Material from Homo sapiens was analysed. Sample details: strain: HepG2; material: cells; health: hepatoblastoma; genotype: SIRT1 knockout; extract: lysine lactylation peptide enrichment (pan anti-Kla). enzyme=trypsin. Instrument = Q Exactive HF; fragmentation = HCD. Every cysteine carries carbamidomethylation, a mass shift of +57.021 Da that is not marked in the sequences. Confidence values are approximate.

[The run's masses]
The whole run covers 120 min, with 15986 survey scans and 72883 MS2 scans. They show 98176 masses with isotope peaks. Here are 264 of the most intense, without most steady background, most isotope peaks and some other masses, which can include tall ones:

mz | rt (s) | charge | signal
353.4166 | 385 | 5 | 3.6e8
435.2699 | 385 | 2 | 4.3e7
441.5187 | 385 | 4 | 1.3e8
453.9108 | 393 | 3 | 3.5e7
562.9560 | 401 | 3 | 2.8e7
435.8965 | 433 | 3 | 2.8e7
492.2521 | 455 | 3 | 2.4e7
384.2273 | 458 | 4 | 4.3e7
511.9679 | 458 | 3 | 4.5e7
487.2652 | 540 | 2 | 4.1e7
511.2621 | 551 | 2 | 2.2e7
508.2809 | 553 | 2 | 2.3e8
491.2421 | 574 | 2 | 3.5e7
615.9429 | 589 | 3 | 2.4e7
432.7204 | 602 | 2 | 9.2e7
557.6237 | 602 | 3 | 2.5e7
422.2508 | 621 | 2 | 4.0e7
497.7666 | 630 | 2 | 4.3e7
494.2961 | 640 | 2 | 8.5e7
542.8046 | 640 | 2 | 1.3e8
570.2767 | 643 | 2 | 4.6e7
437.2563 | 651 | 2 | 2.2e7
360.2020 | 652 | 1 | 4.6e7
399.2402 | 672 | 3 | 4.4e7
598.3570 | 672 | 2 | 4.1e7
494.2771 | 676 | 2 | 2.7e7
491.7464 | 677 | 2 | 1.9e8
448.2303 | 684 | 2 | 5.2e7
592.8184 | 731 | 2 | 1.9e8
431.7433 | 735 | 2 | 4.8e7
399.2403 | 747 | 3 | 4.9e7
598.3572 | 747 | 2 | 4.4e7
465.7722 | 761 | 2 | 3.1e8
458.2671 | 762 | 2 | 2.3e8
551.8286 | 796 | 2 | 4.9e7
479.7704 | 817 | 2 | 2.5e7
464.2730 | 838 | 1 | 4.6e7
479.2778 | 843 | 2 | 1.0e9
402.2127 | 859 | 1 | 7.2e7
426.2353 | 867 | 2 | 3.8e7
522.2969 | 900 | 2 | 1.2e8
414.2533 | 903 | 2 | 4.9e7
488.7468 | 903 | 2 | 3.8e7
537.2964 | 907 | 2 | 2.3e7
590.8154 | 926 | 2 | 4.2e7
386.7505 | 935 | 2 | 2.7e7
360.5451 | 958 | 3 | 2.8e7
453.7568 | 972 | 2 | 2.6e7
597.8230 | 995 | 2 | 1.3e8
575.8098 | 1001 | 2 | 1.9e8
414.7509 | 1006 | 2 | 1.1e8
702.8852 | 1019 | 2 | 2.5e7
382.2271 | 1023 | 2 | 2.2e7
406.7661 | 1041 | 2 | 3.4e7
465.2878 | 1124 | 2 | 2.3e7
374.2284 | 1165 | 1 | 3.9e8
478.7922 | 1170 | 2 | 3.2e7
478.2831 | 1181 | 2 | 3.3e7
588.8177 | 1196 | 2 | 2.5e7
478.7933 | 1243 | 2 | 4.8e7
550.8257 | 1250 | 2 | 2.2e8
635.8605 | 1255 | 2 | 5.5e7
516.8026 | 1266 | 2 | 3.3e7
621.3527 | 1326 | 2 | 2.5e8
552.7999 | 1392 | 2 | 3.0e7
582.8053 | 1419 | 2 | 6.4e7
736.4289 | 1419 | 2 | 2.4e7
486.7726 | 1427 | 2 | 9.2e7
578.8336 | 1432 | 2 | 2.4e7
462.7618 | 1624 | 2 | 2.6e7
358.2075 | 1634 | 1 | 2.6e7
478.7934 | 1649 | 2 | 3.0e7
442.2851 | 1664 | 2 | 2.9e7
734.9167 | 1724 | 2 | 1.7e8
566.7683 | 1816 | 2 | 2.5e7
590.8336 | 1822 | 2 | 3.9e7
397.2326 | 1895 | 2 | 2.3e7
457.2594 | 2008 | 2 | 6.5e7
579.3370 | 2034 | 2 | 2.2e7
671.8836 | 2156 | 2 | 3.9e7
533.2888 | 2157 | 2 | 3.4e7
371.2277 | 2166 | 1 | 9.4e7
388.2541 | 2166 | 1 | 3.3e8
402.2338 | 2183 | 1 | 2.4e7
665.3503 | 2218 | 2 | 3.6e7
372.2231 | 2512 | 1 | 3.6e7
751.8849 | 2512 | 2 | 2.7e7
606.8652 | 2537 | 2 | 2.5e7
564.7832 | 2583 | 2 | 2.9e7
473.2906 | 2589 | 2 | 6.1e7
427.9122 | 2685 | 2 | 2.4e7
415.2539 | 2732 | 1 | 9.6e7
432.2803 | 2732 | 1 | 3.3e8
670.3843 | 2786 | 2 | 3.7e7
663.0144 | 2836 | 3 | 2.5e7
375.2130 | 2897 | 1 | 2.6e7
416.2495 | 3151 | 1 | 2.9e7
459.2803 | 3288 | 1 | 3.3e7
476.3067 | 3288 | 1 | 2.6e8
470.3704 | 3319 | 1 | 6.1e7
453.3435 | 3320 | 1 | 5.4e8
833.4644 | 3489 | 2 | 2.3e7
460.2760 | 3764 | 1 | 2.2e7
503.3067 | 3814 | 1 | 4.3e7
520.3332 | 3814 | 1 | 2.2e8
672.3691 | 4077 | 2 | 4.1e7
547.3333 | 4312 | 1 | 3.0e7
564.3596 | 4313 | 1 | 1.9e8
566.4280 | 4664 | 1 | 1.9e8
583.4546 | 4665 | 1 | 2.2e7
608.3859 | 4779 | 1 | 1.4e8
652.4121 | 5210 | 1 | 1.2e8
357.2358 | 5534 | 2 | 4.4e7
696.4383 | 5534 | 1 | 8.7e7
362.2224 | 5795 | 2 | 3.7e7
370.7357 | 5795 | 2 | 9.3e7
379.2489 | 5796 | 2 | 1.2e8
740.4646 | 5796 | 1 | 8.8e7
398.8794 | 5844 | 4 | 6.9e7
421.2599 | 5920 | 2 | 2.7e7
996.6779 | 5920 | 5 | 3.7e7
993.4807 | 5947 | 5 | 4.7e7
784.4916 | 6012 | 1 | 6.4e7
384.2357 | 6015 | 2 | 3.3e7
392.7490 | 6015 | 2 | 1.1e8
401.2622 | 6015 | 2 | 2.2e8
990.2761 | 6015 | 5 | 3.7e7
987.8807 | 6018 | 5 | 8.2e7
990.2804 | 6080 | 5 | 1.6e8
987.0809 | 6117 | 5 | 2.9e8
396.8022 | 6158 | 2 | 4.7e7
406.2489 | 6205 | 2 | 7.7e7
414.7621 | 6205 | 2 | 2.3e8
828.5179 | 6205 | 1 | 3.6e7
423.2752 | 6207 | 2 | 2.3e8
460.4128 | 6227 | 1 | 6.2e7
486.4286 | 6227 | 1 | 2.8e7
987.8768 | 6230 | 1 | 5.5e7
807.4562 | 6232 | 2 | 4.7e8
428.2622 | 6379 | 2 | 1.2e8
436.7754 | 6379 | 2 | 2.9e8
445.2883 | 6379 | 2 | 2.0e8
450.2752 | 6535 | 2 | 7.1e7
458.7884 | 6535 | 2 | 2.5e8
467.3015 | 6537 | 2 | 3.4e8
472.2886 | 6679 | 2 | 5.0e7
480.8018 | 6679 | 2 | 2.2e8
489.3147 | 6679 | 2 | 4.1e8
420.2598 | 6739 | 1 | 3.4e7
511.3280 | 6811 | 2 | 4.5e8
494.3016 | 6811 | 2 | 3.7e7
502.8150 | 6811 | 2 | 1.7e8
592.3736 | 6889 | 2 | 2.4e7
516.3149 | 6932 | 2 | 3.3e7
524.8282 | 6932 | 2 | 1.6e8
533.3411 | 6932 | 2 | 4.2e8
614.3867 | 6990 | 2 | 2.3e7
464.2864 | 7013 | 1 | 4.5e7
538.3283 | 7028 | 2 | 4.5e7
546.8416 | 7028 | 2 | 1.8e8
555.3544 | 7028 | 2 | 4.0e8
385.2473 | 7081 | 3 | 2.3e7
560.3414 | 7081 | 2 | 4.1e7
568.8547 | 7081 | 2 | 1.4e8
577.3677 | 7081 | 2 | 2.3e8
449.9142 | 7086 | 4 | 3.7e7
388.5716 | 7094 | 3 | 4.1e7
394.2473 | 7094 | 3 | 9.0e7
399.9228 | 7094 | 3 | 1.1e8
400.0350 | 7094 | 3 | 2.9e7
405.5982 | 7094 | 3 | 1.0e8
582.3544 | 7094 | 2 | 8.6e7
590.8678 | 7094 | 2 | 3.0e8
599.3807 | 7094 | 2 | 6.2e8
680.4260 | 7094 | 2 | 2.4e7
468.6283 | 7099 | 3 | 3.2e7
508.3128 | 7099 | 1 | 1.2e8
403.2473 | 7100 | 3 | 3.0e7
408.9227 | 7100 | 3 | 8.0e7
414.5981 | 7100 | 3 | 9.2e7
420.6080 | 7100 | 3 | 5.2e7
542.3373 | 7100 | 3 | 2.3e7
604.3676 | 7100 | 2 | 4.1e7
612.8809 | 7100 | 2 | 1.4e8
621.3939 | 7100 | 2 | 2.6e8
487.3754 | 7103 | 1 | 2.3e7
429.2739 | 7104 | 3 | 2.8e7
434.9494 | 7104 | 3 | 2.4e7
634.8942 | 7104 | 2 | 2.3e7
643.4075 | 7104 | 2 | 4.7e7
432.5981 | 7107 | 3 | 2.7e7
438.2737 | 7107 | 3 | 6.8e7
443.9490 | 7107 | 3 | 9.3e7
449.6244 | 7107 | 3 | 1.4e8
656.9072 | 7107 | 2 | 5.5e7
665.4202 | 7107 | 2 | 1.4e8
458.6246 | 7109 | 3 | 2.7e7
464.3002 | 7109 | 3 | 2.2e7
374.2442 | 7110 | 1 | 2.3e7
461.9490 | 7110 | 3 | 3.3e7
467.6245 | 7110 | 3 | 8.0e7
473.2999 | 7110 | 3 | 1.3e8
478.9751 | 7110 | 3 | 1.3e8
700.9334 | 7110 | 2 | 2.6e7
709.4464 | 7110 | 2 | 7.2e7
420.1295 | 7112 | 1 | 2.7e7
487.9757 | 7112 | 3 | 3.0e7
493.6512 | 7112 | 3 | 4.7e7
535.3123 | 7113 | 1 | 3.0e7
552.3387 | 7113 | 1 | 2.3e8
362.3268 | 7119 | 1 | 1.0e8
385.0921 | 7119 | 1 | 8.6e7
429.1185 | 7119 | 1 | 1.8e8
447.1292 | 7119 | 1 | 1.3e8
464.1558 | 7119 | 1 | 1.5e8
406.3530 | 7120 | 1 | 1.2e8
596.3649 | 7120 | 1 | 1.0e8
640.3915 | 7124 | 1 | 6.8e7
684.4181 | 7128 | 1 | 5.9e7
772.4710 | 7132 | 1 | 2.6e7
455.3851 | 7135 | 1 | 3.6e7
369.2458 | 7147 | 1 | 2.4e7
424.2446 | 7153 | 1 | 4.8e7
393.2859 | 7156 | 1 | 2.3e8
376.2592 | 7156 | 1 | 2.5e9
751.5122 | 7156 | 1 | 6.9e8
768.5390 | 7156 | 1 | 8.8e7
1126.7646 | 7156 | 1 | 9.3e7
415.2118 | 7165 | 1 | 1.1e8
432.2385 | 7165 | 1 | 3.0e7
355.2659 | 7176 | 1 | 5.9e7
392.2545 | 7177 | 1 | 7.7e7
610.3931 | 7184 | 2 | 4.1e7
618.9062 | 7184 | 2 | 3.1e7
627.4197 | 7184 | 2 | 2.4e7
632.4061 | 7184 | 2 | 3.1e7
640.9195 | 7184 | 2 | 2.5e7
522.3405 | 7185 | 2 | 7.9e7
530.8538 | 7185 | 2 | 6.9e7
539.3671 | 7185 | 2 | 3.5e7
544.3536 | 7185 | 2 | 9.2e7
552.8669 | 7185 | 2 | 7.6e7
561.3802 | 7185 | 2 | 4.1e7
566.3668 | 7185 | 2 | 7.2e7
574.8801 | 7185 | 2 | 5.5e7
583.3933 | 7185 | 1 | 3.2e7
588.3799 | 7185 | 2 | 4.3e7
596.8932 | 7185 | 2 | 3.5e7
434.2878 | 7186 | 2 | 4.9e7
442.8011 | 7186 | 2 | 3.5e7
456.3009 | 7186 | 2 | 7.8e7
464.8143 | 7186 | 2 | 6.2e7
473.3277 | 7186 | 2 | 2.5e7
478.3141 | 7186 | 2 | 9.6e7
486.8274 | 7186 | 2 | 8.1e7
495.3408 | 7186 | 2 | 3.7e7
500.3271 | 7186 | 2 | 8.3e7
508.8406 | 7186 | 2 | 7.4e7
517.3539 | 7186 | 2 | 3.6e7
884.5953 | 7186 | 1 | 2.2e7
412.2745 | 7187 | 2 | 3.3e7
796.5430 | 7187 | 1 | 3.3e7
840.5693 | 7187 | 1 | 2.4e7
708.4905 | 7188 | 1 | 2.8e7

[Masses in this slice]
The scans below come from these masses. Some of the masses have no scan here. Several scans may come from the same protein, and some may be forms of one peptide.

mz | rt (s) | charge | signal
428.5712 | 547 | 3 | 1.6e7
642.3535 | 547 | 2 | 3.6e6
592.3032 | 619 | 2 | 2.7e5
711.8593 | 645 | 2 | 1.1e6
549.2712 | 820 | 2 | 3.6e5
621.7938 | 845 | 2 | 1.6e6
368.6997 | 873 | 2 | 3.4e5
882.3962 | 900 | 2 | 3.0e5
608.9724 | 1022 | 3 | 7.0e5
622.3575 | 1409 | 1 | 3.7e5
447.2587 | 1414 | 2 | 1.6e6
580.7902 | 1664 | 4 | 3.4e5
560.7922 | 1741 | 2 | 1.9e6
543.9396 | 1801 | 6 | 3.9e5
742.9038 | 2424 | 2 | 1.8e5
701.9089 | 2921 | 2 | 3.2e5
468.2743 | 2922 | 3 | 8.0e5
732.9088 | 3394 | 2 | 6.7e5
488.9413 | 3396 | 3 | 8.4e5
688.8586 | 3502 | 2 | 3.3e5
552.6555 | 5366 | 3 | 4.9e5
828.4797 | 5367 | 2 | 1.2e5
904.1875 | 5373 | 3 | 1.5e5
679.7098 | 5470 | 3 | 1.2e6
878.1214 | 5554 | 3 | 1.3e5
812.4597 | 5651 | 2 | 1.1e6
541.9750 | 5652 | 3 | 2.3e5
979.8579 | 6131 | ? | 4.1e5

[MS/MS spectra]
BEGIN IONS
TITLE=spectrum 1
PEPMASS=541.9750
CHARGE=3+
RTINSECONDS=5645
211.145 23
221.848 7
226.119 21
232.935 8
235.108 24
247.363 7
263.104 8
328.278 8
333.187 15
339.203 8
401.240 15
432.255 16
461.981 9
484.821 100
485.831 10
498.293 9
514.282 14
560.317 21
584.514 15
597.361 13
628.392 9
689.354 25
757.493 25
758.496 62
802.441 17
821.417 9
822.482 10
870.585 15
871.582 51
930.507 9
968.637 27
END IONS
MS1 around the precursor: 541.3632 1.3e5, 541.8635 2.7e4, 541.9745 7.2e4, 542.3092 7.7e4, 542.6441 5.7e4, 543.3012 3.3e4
Suggested sequence: K[Lactyl]SLPVPGALEQVASR
Est. probability: 0.90
Also possible: none close
Fragment matches: y3 333.187, y4 432.255, y5 560.317, y6 689.354, y7 802.441, y9 930.507, y10++ 514.282, b3 401.240, b4 498.293, b5 597.361, b8 822.482, b6-NH3++ 339.203, PGA internal 226.119

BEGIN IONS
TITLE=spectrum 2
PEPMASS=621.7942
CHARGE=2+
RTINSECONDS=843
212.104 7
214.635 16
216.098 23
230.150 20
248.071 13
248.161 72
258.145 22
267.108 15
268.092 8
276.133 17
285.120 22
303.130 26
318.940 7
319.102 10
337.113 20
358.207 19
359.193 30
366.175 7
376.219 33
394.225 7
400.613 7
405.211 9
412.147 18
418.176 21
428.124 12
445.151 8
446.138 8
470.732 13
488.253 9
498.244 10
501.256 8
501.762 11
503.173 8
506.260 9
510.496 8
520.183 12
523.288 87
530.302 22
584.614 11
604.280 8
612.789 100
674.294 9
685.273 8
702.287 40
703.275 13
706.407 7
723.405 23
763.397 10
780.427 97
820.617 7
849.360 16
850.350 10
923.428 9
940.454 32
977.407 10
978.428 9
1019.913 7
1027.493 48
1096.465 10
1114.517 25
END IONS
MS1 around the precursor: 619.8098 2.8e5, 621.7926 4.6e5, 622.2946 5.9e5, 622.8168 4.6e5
Suggested sequence: QSSCGK[Lactyl]FQTK
Est. probability: 0.75
Also possible: none close
Fragment matches: y2 248.161, y3 376.219, y4 523.288, y5 723.405, y6 780.427, y7 940.454, y7++ 470.732, y8 1027.493, y9 1114.517, b2 216.098, b3 303.130, b5 520.183, b9 1096.465, y2-H2O 230.150, y3-H2O 358.207, y3-NH3 359.193, y4-NH3 506.260, y6-NH3 763.397, y7-NH3 923.428, b3-H2O 285.120, b4-H2O 445.151, b4-NH3 446.138, b6-H2O 702.287, b6-NH3 703.275, b7-H2O 849.360, b7-NH3 850.350, b8-H2O 977.407, precursor-H2O++ 612.789, SC internal 248.071, GK[Lactyl] internal 258.145, FQ internal 276.133, GK[Lactyl]F internal 405.211, CGK[Lactyl] internal 418.176

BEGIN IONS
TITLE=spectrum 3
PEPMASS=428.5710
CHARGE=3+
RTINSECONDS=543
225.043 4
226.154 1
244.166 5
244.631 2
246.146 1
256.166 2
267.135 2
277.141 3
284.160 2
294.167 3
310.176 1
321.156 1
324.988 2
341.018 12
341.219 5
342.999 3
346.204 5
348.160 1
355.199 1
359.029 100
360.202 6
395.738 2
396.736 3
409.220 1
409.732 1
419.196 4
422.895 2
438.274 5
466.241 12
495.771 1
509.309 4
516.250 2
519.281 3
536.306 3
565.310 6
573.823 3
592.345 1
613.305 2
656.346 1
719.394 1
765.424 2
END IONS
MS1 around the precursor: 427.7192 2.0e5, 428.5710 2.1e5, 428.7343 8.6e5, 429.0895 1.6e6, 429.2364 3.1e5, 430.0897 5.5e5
Suggested sequence: HRPQK[Lactyl]VGAYR
Est. probability: 0.90
Also possible: none close
Fragment matches: y3 409.220, y4 466.241, y5 565.310, y6 765.424, y8++ 495.771, y9++ 573.823, b2 294.167, b4 519.281, b5 719.394, b5++ 360.202, b6++ 409.732, y2-NH3 321.156, b2-NH3 277.141, precursor-NH3+++ 422.895

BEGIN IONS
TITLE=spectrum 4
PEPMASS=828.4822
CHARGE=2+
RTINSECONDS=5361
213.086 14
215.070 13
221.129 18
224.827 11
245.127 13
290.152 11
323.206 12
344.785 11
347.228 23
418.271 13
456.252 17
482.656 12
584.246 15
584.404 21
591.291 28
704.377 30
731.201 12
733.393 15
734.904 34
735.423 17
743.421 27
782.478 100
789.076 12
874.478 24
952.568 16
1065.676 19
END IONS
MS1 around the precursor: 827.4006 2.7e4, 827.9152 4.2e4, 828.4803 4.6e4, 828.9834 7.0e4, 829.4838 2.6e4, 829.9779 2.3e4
Suggested sequence: GLPDAHLGLPPGLAK[Lactyl]K
Est. probability: 0.35
Also possible: none close
Fragment matches: y2 347.228, y3 418.271, y7 782.478, y9 952.568, y10 1065.676, y14++ 743.421, b6 591.291, b7 704.377, b9 874.478, y14-NH3++ 734.904, PD internal 213.086

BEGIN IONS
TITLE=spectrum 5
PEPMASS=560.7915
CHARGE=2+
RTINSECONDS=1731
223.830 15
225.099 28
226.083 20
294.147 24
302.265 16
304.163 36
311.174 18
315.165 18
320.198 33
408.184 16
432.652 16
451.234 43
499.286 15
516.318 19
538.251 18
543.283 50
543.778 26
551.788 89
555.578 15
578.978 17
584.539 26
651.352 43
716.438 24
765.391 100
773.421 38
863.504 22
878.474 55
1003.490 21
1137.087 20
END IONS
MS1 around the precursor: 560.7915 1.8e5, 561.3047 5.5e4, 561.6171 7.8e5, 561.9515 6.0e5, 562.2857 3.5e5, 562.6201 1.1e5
Suggested sequence: QNINK[Lactyl]FER
Est. probability: 0.90
Also possible: none close
Fragment matches: y2 304.163, y3 451.234, y4 651.352, y5 765.391, y6 878.474, b2-H2O 225.099, b2-NH3 226.083, precursor-H2O++ 551.788, NK[Lactyl] internal 315.165

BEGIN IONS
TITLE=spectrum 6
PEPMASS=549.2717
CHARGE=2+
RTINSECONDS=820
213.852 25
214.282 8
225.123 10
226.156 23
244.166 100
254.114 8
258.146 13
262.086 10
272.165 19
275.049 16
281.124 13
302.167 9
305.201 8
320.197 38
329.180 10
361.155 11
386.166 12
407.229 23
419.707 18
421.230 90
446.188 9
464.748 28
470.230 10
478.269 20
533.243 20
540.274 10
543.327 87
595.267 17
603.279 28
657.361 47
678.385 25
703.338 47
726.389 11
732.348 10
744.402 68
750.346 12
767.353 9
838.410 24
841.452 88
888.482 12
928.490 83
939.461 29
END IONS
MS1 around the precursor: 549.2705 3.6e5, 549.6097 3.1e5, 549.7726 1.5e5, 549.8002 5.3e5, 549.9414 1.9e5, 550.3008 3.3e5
Suggested sequence: SATCK[Lactyl]AYPK
Est. probability: 0.75
Also possible: none close
Fragment matches: y2 244.166, y3 407.229, y4 478.269, y5 678.385, y6 838.410, y6++ 419.707, y7 939.461, y7++ 470.230, y2-H2O 226.156, precursor-H2O++ 540.274, ATCK[Lactyl] internal 533.243

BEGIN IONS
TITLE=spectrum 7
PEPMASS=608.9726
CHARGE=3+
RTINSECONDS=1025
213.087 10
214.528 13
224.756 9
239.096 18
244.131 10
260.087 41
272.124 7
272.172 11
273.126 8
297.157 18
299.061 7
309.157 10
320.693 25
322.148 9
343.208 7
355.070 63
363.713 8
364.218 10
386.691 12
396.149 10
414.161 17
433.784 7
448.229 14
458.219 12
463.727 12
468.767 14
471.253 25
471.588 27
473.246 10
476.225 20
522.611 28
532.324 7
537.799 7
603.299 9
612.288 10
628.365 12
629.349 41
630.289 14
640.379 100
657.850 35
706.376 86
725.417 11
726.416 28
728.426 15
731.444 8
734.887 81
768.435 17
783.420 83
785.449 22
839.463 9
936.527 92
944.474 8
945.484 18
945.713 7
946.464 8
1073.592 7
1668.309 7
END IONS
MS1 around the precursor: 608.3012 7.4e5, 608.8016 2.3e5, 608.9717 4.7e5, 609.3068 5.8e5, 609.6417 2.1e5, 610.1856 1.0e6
Suggested sequence: SGDPGPGPSHPAQPK[Lactyl]APR
Est. probability: 0.70
Also possible: none close
Fragment matches: y2 272.172, y3 343.208, y5 640.379, y5++ 320.693, y6 768.435, y8 936.527, y8++ 468.767, y9 1073.592, y12++ 657.850, y13++ 706.376, y14++ 734.887, y15++ 783.420, y15+++ 522.611, b3 260.087, b5 414.161, b5-H2O 396.149, precursor-NH3+++ 603.299, DP internal 213.087, PAQ internal 297.157, PGPG internal 309.157, PSH internal 322.148, PGPSH internal 476.225

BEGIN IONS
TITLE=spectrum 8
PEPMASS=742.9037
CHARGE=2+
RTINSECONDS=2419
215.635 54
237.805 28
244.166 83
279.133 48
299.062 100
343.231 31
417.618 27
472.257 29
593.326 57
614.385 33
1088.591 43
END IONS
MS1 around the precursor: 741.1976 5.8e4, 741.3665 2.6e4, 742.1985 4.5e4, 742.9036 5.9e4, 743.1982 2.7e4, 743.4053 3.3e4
Suggested sequence: GLEPSQSTAAK[Lactyl]VPK
Est. probability: 0.40
Also possible: none close
Fragment matches: y2 244.166, y3 343.231, y5 614.385, y10 1088.591, y11++ 593.326

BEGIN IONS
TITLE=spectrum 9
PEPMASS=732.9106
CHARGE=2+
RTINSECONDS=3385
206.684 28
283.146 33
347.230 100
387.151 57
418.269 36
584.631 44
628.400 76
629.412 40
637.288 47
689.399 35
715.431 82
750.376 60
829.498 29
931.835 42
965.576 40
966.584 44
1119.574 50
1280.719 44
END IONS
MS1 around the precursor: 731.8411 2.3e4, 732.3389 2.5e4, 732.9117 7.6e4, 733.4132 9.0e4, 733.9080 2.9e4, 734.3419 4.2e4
Suggested sequence: SPSDLHISPLAK[Lactyl]K
Est. probability: 0.85
Also possible: none close
Fragment matches: y2 347.230, y3 418.269, y5 628.400, y6 715.431, y8 965.576, y11 1280.719, y12++ 689.399, b4 387.151, b6 637.288, b7 750.376, y8 isotope 966.584

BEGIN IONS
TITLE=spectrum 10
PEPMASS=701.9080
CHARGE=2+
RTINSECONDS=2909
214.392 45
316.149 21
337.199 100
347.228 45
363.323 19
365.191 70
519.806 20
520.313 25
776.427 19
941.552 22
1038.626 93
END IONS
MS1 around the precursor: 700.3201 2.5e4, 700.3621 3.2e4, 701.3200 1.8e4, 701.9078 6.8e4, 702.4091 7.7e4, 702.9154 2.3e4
Suggested sequence: GLGHPPSSPLLK[Lactyl]K
Est. probability: 0.35
Also possible: none close
Fragment matches: y2 347.228, y8 941.552, y9 1038.626, y9++ 519.806, b4 365.191, a4 337.199, y9++ isotope 520.313

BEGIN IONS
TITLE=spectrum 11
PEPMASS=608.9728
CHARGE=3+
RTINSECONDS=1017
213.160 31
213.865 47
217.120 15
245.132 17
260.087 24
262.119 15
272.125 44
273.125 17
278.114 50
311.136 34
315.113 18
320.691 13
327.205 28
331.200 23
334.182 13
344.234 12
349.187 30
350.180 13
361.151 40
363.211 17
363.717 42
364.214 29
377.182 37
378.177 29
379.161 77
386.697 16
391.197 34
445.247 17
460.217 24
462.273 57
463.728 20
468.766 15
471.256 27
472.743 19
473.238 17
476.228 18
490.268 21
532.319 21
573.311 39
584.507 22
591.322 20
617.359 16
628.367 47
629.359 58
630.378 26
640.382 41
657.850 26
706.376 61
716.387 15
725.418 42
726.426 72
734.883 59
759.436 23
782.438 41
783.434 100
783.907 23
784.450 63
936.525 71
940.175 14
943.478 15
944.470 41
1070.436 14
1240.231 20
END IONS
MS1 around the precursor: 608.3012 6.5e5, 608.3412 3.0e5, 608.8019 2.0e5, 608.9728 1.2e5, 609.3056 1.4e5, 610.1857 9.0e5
Suggested sequence: SGDPGPGPSHPAQPK[Lactyl]APR
Est. probability: 0.35
Also possible: none close
Fragment matches: y5 640.382, y5++ 320.691, y8 936.525, y8++ 468.766, y12++ 657.850, y13++ 706.376, y14++ 734.883, b3 260.087

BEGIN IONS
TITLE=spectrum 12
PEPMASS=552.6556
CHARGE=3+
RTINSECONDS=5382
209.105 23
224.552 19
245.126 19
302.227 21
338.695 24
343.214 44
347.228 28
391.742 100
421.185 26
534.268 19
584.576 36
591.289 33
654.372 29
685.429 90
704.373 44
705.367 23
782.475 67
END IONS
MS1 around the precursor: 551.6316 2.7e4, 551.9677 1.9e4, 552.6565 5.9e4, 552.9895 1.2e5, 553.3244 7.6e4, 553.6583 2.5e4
Suggested sequence: GLPDAHLGLPPGLAK[Lactyl]K
Est. probability: 0.35
Also possible: GLPDAHLGLPPGLAKK[Lactyl] - 0.05
Too few site-determining ions to place the modification firmly.
Fragment matches for the leading candidate: y2 347.228, y6 685.429, y6++ 343.214, y7 782.475, y7++ 391.742, b6 591.289, b7 704.373, AH internal 209.105, PDAH internal 421.185, PDAHL internal 534.268

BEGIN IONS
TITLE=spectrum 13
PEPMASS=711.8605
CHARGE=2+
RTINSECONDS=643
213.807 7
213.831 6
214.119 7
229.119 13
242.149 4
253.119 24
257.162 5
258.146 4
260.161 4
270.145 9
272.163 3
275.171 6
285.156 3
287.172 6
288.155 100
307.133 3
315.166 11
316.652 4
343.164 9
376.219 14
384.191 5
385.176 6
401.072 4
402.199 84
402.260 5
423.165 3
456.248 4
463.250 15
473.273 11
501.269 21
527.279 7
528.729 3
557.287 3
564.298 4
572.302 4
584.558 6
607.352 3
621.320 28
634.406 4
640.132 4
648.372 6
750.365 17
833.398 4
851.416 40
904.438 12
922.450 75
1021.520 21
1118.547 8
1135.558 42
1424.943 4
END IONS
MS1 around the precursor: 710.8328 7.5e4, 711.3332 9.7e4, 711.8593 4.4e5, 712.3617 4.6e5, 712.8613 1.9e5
Suggested sequence: SK[Lactyl]NVATEGTSTQK
Est. probability: 0.75
Also possible: none close
Fragment matches: y2 275.171, y3 376.219, y4 463.250, y5 564.298, y6 621.320, y7 750.365, y8 851.416, y9 922.450, y10 1021.520, y11 1135.558, b2 288.155, b3 402.199, b4 501.269, b5 572.302, y2-H2O 257.162, y2-NH3 258.146, y8-H2O 833.398, y9-H2O 904.438, b2-H2O 270.145, b3-H2O 384.191, b3-NH3 385.176, a2 260.161, a4 473.273, NV internal 214.119, VAT internal 272.163, NVA internal 285.156, K[Lactyl]N-CO internal 287.172, K[Lactyl]N internal 315.166

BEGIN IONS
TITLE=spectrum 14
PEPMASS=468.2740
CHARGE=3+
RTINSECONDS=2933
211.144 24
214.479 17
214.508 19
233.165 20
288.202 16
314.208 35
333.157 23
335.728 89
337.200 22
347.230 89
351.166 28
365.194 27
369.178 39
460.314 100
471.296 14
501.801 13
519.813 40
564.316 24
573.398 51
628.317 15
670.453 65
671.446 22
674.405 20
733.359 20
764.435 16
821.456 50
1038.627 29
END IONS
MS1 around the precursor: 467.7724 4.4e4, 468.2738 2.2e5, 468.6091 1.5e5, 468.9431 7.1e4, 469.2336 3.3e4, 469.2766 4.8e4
Suggested sequence: GLGHPPSSPLLK[Lactyl]K
Est. probability: 0.75
Also possible: GLGHPPSSPLLKK[Lactyl] - 0.10
Too few site-determining ions to place the modification firmly.
Fragment matches for the leading candidate: y2 347.230, y3 460.314, y4 573.398, y5 670.453, y5++ 335.728, y8++ 471.296, y9 1038.627, y9++ 519.813, b4 365.194, b8 733.359, b7-H2O 628.317, a4 337.200, PL internal 211.144, LK[Lactyl] internal 314.208, PPSS internal 369.178

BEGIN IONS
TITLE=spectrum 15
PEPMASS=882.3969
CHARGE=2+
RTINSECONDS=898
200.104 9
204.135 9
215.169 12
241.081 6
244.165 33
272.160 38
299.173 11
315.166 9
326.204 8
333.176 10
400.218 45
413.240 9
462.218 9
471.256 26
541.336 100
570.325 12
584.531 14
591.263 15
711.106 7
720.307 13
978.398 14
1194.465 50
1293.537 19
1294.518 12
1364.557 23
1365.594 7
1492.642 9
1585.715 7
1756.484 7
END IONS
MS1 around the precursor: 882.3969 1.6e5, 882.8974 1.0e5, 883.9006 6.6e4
Suggested sequence: K[Lactyl]AQAVSEEEEEEEGK
Est. probability: 0.75
Also possible: none close
Fragment matches: y2 204.135, y3 333.176, y4 462.218, y5 591.263, y6 720.307, y8 978.398, y10 1194.465, y11 1293.537, y12 1364.557, y13 1492.642, b2 272.160, b3 400.218, b4 471.256, b5 570.325, y3-H2O 315.166, a2 244.165, AQ internal 200.104, QAV internal 299.173

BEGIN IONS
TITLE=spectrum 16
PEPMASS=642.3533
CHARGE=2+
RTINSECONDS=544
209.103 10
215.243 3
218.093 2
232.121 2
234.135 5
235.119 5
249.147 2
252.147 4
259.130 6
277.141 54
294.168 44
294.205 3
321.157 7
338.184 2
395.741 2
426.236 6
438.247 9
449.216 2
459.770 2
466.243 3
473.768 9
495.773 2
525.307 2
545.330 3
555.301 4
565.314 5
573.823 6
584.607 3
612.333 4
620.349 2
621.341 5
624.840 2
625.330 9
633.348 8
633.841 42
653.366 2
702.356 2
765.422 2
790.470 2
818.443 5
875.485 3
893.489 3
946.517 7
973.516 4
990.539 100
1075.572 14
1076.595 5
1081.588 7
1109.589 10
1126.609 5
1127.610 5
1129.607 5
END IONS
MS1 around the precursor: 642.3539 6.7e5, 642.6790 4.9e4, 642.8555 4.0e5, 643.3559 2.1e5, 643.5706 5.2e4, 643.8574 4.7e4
The same neutral mass as scan 3, in a different charge state and at about the same time. Shared peaks include that scan's b2, y4, y5, y6, y8++ and y9++.
Suggested sequence: HRPQK[Lactyl]VGAYR
Est. probability: 0.90
Also possible: none close
Fragment matches: y2 338.184, y4 466.243, y5 565.314, y6 765.422, y7 893.489, y8 990.539, y8++ 495.773, y9++ 573.823, b2 294.168, b7 875.485, b7++ 438.247, b8 946.517, b8++ 473.768, b9 1109.589, b9++ 555.301, y2-NH3 321.157, y4-NH3 449.216, y8-NH3 973.516, y9-NH3 1129.607, b2-NH3 277.141, a9 1081.588, precursor-H2O++ 633.348, precursor-NH3++ 633.841, PQK[Lactyl] internal 426.236, PQK[Lactyl]V internal 525.307, PQK[Lactyl]VGA internal 653.366

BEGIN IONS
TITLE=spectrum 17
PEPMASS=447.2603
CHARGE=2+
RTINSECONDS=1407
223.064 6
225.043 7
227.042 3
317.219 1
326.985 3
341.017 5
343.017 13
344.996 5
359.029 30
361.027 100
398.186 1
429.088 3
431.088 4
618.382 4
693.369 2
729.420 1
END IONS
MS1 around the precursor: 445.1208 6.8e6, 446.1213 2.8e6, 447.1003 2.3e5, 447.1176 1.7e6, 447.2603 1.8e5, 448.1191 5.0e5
Suggested sequence: FQTK[Lactyl]GIK
Est. probability: 0.35
Also possible: none close
Fragment matches: y3 317.219, y5 618.382, y6-NH3 729.420

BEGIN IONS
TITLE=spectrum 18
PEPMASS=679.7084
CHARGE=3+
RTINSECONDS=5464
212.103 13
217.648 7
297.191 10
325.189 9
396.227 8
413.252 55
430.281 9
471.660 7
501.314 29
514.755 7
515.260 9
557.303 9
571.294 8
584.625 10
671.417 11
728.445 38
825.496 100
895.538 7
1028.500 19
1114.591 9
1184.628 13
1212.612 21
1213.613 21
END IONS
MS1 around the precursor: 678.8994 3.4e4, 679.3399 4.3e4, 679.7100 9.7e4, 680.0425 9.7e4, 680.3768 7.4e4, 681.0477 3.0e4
Suggested sequence: DSDK[Lactyl]RPSLGLAPGGLAVVGR
Est. probability: 0.35
Also possible: none close
Fragment matches: y4 430.281, y5 501.314, y7 671.417, y8 728.445, y9 825.496, y9++ 413.252, b9 1028.500, b9++ 514.755, b10++ 571.294, b11 1212.612, a11 1184.628, PGG internal 212.103, PGGL internal 325.189, PGGLA internal 396.227, b11 isotope 1213.613

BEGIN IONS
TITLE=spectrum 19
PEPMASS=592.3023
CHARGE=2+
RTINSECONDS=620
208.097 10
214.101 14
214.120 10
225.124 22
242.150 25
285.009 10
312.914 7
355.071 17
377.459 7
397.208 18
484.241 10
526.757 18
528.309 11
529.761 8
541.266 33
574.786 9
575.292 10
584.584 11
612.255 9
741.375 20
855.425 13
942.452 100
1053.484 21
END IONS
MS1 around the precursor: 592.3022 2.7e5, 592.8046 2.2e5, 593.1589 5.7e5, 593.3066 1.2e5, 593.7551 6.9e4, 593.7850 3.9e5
Suggested sequence: IQSNK[Lactyl]GSSYK
Est. probability: 0.90
Also possible: none close
Fragment matches: y3 397.208, y4 484.241, y5 541.266, y6 741.375, y7 855.425, y8 942.452, b2 242.150, y9-NH3 1053.484, y9-H2O++ 526.757, b2-NH3 225.124

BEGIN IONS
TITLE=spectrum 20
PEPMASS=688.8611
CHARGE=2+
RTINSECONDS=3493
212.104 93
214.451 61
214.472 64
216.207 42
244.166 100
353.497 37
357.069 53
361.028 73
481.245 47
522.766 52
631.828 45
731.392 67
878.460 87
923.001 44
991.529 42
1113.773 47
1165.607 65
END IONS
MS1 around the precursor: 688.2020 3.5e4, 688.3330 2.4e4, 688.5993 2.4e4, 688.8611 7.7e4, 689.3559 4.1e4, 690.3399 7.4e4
Suggested sequence: NPSSLFSK[Lactyl]EAPK
Est. probability: 0.85
Also possible: none close
Fragment matches: y2 244.166, y6 731.392, y7 878.460, y8 991.529, y10 1165.607, y11++ 631.828, b2 212.104, b5-H2O 481.245

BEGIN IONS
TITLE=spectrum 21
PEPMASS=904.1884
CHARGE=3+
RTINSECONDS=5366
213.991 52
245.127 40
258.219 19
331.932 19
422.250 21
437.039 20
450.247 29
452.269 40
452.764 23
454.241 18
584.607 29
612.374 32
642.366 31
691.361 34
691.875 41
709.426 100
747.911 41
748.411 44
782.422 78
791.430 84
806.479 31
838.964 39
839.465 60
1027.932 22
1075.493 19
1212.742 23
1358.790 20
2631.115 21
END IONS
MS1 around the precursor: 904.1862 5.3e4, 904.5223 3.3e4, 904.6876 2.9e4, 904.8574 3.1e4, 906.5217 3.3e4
Suggested sequence: GALAHPGRPPPTSAALSLLPPPPPAKK[Lactyl]
Est. probability: 0.20
Also possible: GALAHPGRPPPTSAALSLLPPPPPAK[Lactyl]K - 0.15
Too few site-determining ions to place the modification firmly.
Fragment matches for the leading candidate: y5 612.374, y6 709.426, y7 806.479, y8++ 452.269, b5 450.247, b16++ 747.911, b17++ 791.430, b9-H2O 839.465, b17-H2O++ 782.422, b18-H2O++ 838.964, a5 422.250, b16++ isotope 748.411

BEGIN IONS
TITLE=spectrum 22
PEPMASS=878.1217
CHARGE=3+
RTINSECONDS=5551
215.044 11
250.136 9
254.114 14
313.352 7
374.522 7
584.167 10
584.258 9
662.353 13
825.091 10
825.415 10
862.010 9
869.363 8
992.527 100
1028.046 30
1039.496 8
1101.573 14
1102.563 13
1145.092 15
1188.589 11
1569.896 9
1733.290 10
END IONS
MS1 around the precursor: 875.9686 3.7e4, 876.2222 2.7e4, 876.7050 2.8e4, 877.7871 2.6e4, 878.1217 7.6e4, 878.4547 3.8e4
Suggested sequence: SAPSSFAPAGK[Lactyl]SLCFRPGPALPSTR at M+1
Est. probability: 0.40
Also possible: none close
Fragment matches: y18++ 992.527, y19++ 1028.046, y20++ 1101.573, y21++ 1145.092, y22++ 1188.589, y23+++ 825.091

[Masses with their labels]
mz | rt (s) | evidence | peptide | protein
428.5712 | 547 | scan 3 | HRPQK[Lactyl]VGAYR | WIZ (or a close relative)
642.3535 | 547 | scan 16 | HRPQK[Lactyl]VGAYR | WIZ (or a close relative)
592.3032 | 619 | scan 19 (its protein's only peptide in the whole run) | IQSNK[Lactyl]GSSYK | BIRC6 (rests on one peptide)
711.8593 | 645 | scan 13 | SK[Lactyl]NVATEGTSTQK (uncertain) | DDX24, if the peptide is right
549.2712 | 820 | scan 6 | SATCK[Lactyl]AYPK (uncertain) | DDX24, if the peptide is right
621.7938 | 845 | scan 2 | QSSCGK[Lactyl]FQTK (uncertain) | DDX24, if the peptide is right
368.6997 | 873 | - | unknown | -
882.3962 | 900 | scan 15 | K[Lactyl]AQAVSEEEEEEEGK (uncertain) | DDX24, if the peptide is right
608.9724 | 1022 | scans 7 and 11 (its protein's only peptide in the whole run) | SGDPGPGPSHPAQPK[Lactyl]APR (uncertain) | PROSER2, if the peptide is right (rests on one peptide)
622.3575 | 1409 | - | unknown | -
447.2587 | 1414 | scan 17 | FQTK[Lactyl]GIK (only a guess) | DDX24, if the peptide is right
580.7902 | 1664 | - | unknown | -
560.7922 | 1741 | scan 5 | QNINK[Lactyl]FER | WIZ (or a close relative)
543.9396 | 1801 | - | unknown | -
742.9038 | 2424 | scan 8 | GLEPSQSTAAK[Lactyl]VPK (only a guess) | DDX24, if the peptide is right
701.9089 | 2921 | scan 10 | GLGHPPSSPLLK[Lactyl]K (only a guess) | WIZ (or a close relative), if the peptide is right
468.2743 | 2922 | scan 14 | GLGHPPSSPLLK[Lactyl]K (site uncertain) | WIZ (or a close relative)
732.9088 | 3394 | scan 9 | SPSDLHISPLAK[Lactyl]K | WIZ (or a close relative)
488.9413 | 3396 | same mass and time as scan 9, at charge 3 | SPSDLHISPLAK[Lactyl]K | WIZ (or a close relative)
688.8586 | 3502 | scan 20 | NPSSLFSK[Lactyl]EAPK | DDX24
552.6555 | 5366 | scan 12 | GLPDAHLGLPPGLAK[Lactyl]K (only a guess) | WIZ (or a close relative), if the peptide is right
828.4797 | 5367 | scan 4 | GLPDAHLGLPPGLAK[Lactyl]K (only a guess) | WIZ (or a close relative), if the peptide is right
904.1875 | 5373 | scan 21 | GALAHPGRPPPTSAALSLLPPPPPAKK[Lactyl] (only a guess) | WIZ, if the peptide is right
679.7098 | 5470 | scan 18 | DSDK[Lactyl]RPSLGLAPGGLAVVGR (only a guess) | WIZ (or a close relative), if the peptide is right
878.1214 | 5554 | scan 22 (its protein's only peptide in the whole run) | SAPSSFAPAGK[Lactyl]SLCFRPGPALPSTR at M+1 (only a guess) | PROSER2, if the peptide is right (rests on one peptide)
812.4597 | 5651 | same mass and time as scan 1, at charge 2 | K[Lactyl]SLPVPGALEQVASR | WIZ (or a close relative)
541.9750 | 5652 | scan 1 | K[Lactyl]SLPVPGALEQVASR | WIZ (or a close relative)
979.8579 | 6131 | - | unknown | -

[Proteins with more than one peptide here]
- Scans 1, 3, 5, 9, 14 and 16: 5 peptides of Isoform 3 of Protein Wiz (WIZ, O95785-3). These scans cover residues 11-25, 157-169, 441-453, 758-767 and 844-851 of its 965 residues. Each could also come from a close relative. Scans 4, 10, 12, 18 and 21 may belong here too.